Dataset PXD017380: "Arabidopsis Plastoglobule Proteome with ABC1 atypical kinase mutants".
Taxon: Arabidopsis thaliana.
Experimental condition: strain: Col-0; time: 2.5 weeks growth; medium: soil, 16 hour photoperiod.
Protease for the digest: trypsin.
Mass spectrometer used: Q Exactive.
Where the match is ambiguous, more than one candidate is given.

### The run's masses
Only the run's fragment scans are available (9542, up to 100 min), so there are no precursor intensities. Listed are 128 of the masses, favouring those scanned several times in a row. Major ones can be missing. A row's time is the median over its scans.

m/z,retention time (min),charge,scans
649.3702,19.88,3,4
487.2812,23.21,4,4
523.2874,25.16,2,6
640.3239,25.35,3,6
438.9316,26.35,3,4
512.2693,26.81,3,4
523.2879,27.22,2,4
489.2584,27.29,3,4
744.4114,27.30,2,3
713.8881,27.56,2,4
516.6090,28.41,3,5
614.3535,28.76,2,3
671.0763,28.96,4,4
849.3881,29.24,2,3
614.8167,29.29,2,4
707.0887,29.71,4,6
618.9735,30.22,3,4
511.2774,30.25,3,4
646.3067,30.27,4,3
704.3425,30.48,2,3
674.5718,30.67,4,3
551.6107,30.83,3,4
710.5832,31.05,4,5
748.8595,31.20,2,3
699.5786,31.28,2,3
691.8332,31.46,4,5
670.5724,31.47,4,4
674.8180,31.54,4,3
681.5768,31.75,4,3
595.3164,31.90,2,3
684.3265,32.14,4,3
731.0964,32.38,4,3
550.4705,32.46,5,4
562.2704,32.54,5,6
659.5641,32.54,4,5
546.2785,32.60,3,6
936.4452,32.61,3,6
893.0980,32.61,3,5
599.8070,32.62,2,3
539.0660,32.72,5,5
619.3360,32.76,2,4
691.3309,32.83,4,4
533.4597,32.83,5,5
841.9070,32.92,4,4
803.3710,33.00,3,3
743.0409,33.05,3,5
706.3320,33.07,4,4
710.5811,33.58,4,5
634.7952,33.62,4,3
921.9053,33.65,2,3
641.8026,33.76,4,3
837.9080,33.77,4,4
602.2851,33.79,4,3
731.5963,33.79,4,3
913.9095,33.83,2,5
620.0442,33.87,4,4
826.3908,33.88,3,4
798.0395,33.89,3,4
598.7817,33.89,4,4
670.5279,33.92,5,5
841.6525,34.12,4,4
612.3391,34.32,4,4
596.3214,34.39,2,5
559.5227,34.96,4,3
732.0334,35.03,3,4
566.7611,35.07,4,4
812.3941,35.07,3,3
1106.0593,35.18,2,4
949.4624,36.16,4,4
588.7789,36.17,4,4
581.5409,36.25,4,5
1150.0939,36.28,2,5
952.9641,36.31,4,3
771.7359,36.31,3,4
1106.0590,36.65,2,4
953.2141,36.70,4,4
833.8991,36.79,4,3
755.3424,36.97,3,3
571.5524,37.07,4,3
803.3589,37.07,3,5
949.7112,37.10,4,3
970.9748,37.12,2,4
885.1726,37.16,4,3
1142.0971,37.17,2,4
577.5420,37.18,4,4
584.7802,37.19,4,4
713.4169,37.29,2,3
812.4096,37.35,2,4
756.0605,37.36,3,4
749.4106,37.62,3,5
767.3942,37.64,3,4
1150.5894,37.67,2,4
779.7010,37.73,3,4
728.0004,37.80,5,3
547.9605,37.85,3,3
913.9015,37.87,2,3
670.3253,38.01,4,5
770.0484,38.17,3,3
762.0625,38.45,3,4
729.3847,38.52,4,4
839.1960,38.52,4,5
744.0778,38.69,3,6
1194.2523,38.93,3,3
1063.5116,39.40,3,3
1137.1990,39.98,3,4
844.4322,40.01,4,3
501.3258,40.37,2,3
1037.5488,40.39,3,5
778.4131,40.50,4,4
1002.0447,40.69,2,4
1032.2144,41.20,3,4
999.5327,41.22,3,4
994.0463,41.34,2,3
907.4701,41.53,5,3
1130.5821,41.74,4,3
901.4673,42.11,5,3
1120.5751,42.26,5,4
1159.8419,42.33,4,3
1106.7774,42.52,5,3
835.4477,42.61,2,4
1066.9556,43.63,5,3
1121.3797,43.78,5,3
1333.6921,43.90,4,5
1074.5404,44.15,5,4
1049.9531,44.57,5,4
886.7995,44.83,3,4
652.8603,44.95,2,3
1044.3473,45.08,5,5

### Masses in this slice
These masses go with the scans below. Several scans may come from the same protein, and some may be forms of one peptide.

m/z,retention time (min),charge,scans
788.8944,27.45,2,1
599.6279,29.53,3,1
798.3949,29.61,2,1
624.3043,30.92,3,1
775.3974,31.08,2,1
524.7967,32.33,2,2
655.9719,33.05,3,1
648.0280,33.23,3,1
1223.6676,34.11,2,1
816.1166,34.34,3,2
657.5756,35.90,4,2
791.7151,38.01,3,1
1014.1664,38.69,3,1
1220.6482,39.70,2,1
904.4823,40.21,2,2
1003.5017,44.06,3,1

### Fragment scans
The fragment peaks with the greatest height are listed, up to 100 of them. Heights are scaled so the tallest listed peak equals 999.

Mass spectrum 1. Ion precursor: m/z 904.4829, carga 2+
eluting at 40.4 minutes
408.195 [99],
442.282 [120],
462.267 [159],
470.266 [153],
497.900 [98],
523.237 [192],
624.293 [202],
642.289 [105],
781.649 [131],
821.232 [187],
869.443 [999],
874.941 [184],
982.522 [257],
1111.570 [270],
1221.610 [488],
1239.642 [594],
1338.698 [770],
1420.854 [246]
Peptide: LGVAEVQELP[Oxidation]FFDTVK
Conf.: 0.35
Alternative assignments: something else (prob. 0.65)
From: Glycine dehydrogenase (decarboxylating) 1, mitochondrial (GLDP1, Q94B78), if the peptide is right
Interpreted peaks: 408.195 [P[Oxidation]FF internal], 470.266 [b5], 869.443 [y7], 982.522 [y8], 1111.570 [y9], 1221.610 [y10-H2O], 1239.642 [y10], 1338.698 [y11]

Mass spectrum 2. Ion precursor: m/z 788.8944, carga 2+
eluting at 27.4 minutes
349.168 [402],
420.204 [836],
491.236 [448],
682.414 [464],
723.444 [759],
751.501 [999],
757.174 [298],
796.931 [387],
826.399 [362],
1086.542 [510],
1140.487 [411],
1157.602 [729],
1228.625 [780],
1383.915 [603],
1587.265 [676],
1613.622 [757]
Peptide: GGPHAAFLATSQEYK
Conf.: 0.90
From: Glycine dehydrogenase (decarboxylating) 1, mitochondrial (GLDP1, Q94B78) (or a close relative)
Interpreted peaks: 349.168 [b4], 420.204 [b5], 491.236 [b6], 826.399 [y7], 1086.542 [y9], 1157.602 [y10], 1228.625 [y11]

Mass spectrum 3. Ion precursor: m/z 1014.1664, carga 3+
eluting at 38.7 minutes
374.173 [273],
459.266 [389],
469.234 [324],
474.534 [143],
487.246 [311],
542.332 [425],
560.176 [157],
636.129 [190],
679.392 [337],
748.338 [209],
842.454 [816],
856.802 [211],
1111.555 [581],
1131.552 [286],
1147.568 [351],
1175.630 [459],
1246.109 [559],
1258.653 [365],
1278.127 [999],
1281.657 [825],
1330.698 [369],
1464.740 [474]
Peptide: ATSNIC[Carbamidomethyl]TAQALLANM[Oxidation]AAM[Oxidation]YAVYHGPAGLK
Conf.: 0.90
From: Glycine dehydrogenase (decarboxylating) 1, mitochondrial (GLDP1, Q94B78)
Interpreted peaks: 374.173 [b4], 469.234 [b5-H2O], 487.246 [b5], 542.332 [y6], 679.392 [y7], 748.338 [b7], 842.454 [y8], 1111.555 [y21++], 1131.552 [b11], 1175.630 [y11], 1464.740 [y14]

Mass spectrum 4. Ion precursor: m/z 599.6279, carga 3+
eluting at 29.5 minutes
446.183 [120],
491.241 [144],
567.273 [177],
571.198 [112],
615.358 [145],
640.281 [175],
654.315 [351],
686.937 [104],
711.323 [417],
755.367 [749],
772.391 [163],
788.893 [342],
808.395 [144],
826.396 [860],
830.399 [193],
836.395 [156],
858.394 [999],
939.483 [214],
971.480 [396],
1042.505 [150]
Against scan 2, this peptide measures about 220.09 Da heavier. Shared peaks include that scan's y7. Moved by the same mass: that scan's b5 to 640.281 (b7 here), b6 to 711.323 (b8 here).
Peptide: GYGGPHAAFLATSQEYK
Conf.: 0.99
From: Glycine dehydrogenase (decarboxylating) 1, mitochondrial (GLDP1, Q94B78) (or a close relative)
Interpreted peaks: 567.273 [y4], 640.281 [b7], 654.315 [y5], 711.323 [b8], 755.367 [y6], 788.893 [y15++], 808.395 [y7-H2O], 826.396 [y7], 830.399 [a9], 858.394 [b9], 939.483 [y8], 971.480 [b10], 1042.505 [b11]

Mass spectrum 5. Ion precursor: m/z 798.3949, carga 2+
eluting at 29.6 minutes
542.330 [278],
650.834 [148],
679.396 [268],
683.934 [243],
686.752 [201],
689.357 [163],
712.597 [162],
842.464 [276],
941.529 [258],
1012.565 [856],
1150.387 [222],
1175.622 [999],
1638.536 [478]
Against scan 3, this peptide measures about 1444.70 Da lighter. The peaks in common include scan 3's y6, y7, y8 and y11.
Peptide: M[Oxidation]AAMYAVYHGPAGLK
Conf.: 0.85
Alternative assignments: MAAM[Oxidation]YAVYHGPAGLK (prob. 0.15)
Too few site-determining ions to place the modification firmly.
From: Glycine dehydrogenase (decarboxylating) 1, mitochondrial (GLDP1, Q94B78)
Interpreted peaks, assuming the first: 542.330 [y6], 679.396 [y7], 689.357 [y13++], 842.464 [y8], 941.529 [y9], 1012.565 [y10], 1175.622 [y11]

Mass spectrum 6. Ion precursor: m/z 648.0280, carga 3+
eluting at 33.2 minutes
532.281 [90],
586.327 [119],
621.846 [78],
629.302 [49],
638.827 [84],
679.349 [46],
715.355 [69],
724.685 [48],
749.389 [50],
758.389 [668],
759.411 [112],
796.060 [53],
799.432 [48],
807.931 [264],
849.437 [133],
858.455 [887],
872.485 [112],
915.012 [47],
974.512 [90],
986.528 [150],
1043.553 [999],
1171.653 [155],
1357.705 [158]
Peptide: IITVGTDAKGNINIEEVR
Conf.: 0.99
From: Glycine dehydrogenase (decarboxylating) 1, mitochondrial (GLDP1, Q94B78)
Interpreted peaks: 532.281 [y4], 586.327 [y10++], 621.846 [y11++], 679.349 [y12++], 749.389 [y14-H2O++], 758.389 [y14++], 759.411 [y6], 807.931 [y15++], 849.437 [y16-H2O++], 858.455 [y16++], 872.485 [y7], 986.528 [y8], 1043.553 [y9], 1171.653 [y10], 1357.705 [y12]

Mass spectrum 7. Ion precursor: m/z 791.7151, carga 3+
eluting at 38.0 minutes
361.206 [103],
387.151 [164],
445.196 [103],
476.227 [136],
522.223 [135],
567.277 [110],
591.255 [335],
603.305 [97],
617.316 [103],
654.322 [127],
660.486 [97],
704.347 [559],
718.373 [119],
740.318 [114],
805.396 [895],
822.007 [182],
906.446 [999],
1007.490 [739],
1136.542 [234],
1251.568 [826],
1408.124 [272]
Peptide: VVDSTTITASFDETTTLDDVDK
Conf.: 0.90
From: Glycine dehydrogenase (decarboxylating) 1, mitochondrial (GLDP1, Q94B78)
Interpreted peaks: 361.206 [y3], 445.196 [TLDD internal], 476.227 [y4], 591.255 [y5], 603.305 [b6], 704.347 [y6], 805.396 [y7], 906.446 [y8], 1007.490 [y9], 1136.542 [y10], 1251.568 [y11]

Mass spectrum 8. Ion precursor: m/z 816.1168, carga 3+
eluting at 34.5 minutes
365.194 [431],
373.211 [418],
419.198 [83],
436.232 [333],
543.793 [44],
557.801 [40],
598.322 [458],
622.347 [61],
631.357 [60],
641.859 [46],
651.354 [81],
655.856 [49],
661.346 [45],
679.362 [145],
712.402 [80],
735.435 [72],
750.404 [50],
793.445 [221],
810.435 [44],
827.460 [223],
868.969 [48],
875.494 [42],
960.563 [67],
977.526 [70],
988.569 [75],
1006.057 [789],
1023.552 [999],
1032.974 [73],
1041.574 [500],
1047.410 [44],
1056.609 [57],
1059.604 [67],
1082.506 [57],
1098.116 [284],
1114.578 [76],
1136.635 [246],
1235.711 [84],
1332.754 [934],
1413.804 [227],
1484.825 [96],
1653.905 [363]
Peptide: NHLAPFLPSHPVIPTGGIPQPEK
Conf.: 0.99
From: Glycine dehydrogenase (decarboxylating) 1, mitochondrial (GLDP1, Q94B78)
Interpreted peaks: 365.194 [b3], 373.211 [y3], 436.232 [b4], 557.801 [b10++], 598.322 [y5], 631.357 [PSHPVI internal], 655.856 [b12++], 679.362 [PFLPSH internal], 712.402 [b13++], 793.445 [b7], 810.435 [precursor-NH3+++], 827.460 [y16++], 875.494 [y17-NH3++], 977.526 [b9], 1006.057 [y19++], 1023.552 [y10], 1041.574 [y20++], 1098.116 [y21++], 1114.578 [b10], 1136.635 [y11], 1235.711 [y12], 1332.754 [y13], 1653.905 [y16]

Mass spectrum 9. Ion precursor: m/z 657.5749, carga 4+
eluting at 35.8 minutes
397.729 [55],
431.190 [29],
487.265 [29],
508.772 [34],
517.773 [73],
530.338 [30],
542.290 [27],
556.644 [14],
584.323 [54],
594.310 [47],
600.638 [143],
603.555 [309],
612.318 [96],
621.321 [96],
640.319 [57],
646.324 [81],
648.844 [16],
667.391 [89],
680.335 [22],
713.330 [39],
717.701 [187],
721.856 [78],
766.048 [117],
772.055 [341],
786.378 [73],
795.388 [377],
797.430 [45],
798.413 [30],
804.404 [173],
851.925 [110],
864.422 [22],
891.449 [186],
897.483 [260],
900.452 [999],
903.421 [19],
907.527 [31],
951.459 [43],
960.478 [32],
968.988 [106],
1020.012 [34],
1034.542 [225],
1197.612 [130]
Peptide: ESPYLTHPIFNMYHTEHELLR
Conf.: 0.99
From: Glycine dehydrogenase (decarboxylating) 1, mitochondrial (GLDP1, Q94B78) (or a close relative)
Interpreted peaks: 508.772 [y8-H2O++], 517.773 [y8++], 530.338 [y4], 600.638 [y14+++], 603.555 [y19++++], 612.318 [PYLTH internal], 646.324 [y15+++], 667.391 [y5], 713.330 [y11-NH3++], 717.701 [y17+++], 721.856 [y11++], 772.055 [y18+++], 786.378 [y12-H2O++], 795.388 [y12++], 804.404 [y19+++], 851.925 [y13++], 891.449 [y14-H2O++], 897.483 [y7], 900.452 [y14++], 960.478 [y15-NH3++], 968.988 [y15++], 1034.542 [y8], 1197.612 [y9]

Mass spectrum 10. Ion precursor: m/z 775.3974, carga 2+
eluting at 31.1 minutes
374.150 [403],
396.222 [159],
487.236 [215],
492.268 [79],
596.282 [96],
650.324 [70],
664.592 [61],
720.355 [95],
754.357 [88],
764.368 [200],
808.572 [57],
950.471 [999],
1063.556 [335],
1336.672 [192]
Peptide: NVC[Carbamidomethyl]IIPVSAHGTNPA
Conf.: 0.90
From: Glycine dehydrogenase (decarboxylating) 1, mitochondrial (GLDP1, Q94B78) (or a close relative)
Interpreted peaks: 374.150 [b3], 487.236 [b4], 596.282 [y6], 754.357 [y8], 950.471 [y10], 1063.556 [y11], 1336.672 [y13]

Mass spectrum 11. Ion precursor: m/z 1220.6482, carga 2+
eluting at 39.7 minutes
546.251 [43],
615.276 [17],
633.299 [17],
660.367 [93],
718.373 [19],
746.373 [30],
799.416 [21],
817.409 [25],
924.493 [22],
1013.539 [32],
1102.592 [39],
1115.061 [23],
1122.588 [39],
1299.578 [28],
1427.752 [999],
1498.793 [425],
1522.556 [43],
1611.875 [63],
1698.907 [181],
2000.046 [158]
Peptide: PVPFTAESLAPEVQNSIPSSLTR
Conf.: 0.90
From: Glycine dehydrogenase (decarboxylating) 1, mitochondrial (GLDP1, Q94B78)
Interpreted peaks: 660.367 [y6], 924.493 [b9-H2O], 1013.539 [b10], 1102.592 [y10], 1122.588 [y21++], 1427.752 [y13], 1498.793 [y14], 1611.875 [y15], 1698.907 [y16], 2000.046 [y19]

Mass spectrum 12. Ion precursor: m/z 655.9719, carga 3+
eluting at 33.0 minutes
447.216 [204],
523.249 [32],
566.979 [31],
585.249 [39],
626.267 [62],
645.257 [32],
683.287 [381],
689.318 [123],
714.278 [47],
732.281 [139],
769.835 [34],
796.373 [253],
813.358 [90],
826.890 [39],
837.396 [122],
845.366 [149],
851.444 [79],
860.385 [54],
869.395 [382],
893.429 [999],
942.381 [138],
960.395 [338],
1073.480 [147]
Peptide: DLSLC[Carbamidomethyl]HSM[Oxidation]IPLGSC[Carbamidomethyl]TMK
Conf.: 0.99
From: Glycine dehydrogenase (decarboxylating) 1, mitochondrial (GLDP1, Q94B78) (or a close relative)
Interpreted peaks: 447.216 [y8++], 626.267 [y5], 683.287 [y6], 689.318 [y12++], 796.373 [y7], 813.358 [b7], 837.396 [y15-CH4SO++], 860.385 [y15-H2O++], 869.395 [y15++], 893.429 [y8], 942.381 [b8-H2O], 960.395 [b8], 1073.480 [b9]

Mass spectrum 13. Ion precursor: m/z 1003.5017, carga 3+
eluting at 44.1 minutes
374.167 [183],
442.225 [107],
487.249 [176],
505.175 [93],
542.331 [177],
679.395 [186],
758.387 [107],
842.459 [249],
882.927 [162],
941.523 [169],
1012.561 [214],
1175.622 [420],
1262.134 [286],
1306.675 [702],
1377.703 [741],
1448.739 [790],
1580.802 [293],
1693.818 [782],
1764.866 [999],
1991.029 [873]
Relative to scan 3, this peptide measures about 31.99 Da lighter. Recurring here: scan 3's b4, b5, y6, y7, y8 and y11.
Peptide: ATSNIC[Carbamidomethyl]TAQALLANMAAMYAVYHGPAGLK
Conf.: 0.99
From: Glycine dehydrogenase (decarboxylating) 1, mitochondrial (GLDP1, Q94B78)
Interpreted peaks: 374.167 [b4], 487.249 [b5], 542.331 [y6], 679.395 [y7], 842.459 [y8], 882.927 [y17++], 941.523 [y9], 1012.561 [y10], 1175.622 [y11], 1306.675 [y12], 1377.703 [y13], 1448.739 [y14], 1693.818 [y16], 1764.866 [y17], 1991.029 [y19]

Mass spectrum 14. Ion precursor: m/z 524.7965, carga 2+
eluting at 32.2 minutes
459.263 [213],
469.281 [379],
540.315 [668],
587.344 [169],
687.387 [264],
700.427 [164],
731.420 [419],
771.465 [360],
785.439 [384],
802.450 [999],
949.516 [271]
Peptide: VFASGKPVPF
Conf.: 0.99
From: Glycine dehydrogenase (decarboxylating) 1, mitochondrial (GLDP1, Q94B78)
Interpreted peaks: 459.263 [y4], 687.387 [b7], 731.420 [y7], 802.450 [y8], 949.516 [y9]

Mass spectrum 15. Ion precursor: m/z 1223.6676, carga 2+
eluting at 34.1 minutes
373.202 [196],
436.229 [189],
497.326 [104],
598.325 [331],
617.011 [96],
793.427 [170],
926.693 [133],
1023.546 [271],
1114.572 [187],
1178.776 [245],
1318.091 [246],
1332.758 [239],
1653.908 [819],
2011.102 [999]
The same neutral mass as scan 8, in a different charge state and at about the same time. Shared peaks include scan 8's b4, b7, b10, y3, y5, y10, y13 and y16.
Peptide: NHLAPFLPSHPVIPTGGIPQPEK
Conf.: 0.90
From: Glycine dehydrogenase (decarboxylating) 1, mitochondrial (GLDP1, Q94B78)
Interpreted peaks: 373.202 [y3], 436.229 [b4], 598.325 [y5], 793.427 [b7], 1023.546 [y10], 1114.572 [b10], 1332.758 [y13], 1653.908 [y16], 2011.102 [y19]

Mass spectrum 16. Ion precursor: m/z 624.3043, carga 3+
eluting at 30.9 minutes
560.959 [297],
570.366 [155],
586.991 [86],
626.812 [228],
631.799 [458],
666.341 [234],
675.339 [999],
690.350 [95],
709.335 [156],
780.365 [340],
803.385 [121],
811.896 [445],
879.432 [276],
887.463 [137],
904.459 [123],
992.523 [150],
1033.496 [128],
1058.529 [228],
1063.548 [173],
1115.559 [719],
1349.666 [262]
Peptide: TFC[Carbamidomethyl]IPHGGGGPGM[Dioxidation]GPIGVK
Conf.: 0.40
Alternative assignments: something else (prob. 0.60)
From: Glycine dehydrogenase (decarboxylating) 1, mitochondrial (GLDP1, Q94B78) (or a close relative), if the peptide is right
Interpreted peaks: 570.366 [y6], 626.812 [y14++], 675.339 [y15++], 803.385 [y17-NH3++], 811.896 [y17++], 887.463 [y9], 1058.529 [y12], 1115.559 [y13], 1349.666 [y15]

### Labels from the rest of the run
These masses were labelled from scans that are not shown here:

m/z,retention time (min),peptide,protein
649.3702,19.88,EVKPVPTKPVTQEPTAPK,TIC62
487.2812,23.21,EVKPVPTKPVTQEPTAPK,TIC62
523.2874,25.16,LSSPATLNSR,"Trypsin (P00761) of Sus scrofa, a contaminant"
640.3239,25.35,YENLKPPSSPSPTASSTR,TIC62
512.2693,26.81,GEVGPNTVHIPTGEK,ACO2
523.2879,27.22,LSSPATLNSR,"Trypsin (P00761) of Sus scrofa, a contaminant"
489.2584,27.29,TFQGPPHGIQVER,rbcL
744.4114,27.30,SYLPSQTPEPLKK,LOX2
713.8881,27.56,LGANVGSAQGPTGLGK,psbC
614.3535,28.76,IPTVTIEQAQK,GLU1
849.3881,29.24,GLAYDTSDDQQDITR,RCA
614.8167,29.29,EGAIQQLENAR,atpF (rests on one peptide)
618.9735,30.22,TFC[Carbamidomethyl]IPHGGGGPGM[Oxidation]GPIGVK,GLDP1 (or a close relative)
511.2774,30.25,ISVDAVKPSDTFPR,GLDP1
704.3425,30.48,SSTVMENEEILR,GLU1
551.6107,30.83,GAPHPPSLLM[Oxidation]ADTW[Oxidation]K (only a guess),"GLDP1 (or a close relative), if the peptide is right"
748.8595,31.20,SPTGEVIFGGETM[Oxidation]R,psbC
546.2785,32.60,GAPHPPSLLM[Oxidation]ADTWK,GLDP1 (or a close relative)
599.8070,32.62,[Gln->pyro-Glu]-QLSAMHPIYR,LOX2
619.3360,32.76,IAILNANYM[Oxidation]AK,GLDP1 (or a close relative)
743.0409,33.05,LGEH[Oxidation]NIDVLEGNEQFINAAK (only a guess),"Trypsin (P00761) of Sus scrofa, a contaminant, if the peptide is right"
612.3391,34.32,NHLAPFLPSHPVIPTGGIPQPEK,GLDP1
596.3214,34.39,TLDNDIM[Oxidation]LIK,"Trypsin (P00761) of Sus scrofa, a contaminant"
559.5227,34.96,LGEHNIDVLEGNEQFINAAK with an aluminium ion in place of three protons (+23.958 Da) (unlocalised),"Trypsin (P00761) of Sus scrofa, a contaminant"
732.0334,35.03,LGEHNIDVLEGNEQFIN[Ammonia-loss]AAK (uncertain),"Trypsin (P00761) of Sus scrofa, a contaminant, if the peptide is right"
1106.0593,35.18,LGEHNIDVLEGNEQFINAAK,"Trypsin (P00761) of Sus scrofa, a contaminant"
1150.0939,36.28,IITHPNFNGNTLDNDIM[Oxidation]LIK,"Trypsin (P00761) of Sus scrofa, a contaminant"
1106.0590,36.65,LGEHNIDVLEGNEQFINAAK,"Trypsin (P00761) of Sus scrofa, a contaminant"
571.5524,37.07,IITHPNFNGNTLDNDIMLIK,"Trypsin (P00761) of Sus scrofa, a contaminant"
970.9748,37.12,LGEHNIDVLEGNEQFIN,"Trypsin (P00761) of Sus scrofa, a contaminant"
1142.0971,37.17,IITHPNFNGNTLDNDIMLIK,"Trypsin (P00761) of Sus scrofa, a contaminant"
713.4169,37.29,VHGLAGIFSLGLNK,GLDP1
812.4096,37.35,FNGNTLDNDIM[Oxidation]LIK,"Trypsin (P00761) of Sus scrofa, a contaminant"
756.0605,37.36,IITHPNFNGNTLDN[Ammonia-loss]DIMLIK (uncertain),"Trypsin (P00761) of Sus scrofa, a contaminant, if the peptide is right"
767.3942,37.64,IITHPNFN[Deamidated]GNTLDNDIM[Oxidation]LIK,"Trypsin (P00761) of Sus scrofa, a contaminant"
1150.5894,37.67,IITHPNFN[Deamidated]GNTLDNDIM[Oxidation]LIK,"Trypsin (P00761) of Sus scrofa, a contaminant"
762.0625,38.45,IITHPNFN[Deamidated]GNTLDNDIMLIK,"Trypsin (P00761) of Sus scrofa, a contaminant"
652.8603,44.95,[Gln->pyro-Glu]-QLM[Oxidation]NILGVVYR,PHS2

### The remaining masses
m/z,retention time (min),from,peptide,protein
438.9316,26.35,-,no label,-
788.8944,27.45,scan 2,GGPHAAFLATSQEYK,GLDP1 (or a close relative)
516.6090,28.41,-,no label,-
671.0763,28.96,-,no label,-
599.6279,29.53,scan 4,GYGGPHAAFLATSQEYK,GLDP1 (or a close relative)
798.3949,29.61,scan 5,M[Oxidation]AAMYAVYHGPAGLK (site uncertain),GLDP1
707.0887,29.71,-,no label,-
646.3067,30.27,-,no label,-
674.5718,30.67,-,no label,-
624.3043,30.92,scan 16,TFC[Carbamidomethyl]IPHGGGGPGM[Dioxidation]GPIGVK (only a guess),"GLDP1 (or a close relative), if the peptide is right"
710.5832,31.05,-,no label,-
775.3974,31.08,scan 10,NVC[Carbamidomethyl]IIPVSAHGTNPA,GLDP1 (or a close relative)
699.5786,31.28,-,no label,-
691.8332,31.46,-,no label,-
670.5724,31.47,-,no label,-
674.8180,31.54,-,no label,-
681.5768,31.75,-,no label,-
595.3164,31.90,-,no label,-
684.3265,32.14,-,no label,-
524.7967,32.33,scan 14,VFASGKPVPF,GLDP1
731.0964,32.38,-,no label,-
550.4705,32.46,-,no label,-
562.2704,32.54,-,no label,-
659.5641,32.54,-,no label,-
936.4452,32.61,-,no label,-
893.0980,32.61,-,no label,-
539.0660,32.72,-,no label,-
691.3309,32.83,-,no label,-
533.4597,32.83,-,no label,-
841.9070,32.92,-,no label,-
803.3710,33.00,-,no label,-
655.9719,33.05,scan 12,DLSLC[Carbamidomethyl]HSM[Oxidation]IPLGSC[Carbamidomethyl]TMK,GLDP1 (or a close relative)
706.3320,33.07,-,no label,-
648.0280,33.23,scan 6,IITVGTDAKGNINIEEVR,GLDP1
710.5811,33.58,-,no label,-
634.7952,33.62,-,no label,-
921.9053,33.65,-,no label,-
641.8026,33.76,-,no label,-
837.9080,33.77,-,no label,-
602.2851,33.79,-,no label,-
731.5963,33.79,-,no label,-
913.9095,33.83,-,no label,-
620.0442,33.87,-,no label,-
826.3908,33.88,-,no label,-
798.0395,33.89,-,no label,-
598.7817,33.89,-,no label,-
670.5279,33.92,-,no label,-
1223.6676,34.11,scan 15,NHLAPFLPSHPVIPTGGIPQPEK,GLDP1
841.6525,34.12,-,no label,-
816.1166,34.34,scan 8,NHLAPFLPSHPVIPTGGIPQPEK,GLDP1
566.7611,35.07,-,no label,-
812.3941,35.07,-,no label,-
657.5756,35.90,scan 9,ESPYLTHPIFNMYHTEHELLR,GLDP1 (or a close relative)
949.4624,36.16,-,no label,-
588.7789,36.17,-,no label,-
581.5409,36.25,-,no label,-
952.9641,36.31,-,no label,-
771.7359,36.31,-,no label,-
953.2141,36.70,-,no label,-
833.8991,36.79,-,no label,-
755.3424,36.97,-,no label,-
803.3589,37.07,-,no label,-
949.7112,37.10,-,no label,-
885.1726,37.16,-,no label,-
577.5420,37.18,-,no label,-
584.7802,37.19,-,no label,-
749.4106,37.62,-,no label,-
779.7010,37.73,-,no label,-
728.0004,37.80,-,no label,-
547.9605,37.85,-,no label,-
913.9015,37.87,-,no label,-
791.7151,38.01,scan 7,VVDSTTITASFDETTTLDDVDK,GLDP1
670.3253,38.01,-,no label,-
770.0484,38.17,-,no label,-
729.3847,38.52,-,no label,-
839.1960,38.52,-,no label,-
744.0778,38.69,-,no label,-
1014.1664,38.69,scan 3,ATSNIC[Carbamidomethyl]TAQALLANM[Oxidation]AAM[Oxidation]YAVYHGPAGLK,GLDP1
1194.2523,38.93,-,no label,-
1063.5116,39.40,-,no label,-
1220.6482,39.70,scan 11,PVPFTAESLAPEVQNSIPSSLTR,GLDP1
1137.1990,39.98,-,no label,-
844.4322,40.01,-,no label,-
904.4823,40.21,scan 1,LGVAEVQELP[Oxidation]FFDTVK (only a guess),"GLDP1, if the peptide is right"
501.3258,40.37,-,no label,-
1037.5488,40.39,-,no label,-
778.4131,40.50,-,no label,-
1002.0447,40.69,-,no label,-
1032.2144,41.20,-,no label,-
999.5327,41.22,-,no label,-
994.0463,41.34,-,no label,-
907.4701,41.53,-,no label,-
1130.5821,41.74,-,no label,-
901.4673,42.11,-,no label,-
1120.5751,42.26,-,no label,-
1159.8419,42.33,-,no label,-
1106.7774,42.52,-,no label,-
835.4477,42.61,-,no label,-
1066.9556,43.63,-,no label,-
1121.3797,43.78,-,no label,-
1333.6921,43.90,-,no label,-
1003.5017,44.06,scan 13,ATSNIC[Carbamidomethyl]TAQALLANMAAMYAVYHGPAGLK,GLDP1
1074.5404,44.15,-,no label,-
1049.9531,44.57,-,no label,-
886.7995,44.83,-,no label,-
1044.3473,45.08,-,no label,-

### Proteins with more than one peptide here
- Scans 2, 3, 4, 5, 6, 7, 8, 9, 10, 11, 12, 13, 14 and 15: 12 peptides of Glycine dehydrogenase (decarboxylating) 1, mitochondrial (GLDP1, Q94B78). These scans cover residues 345-361, 397-425, 482-503, 507-556, 565-581, 662-676, 685-702 and 794-816 of its 1037 residues. 5 of the peptides could also come from a close relative. Scans 1 and 16 may belong here too.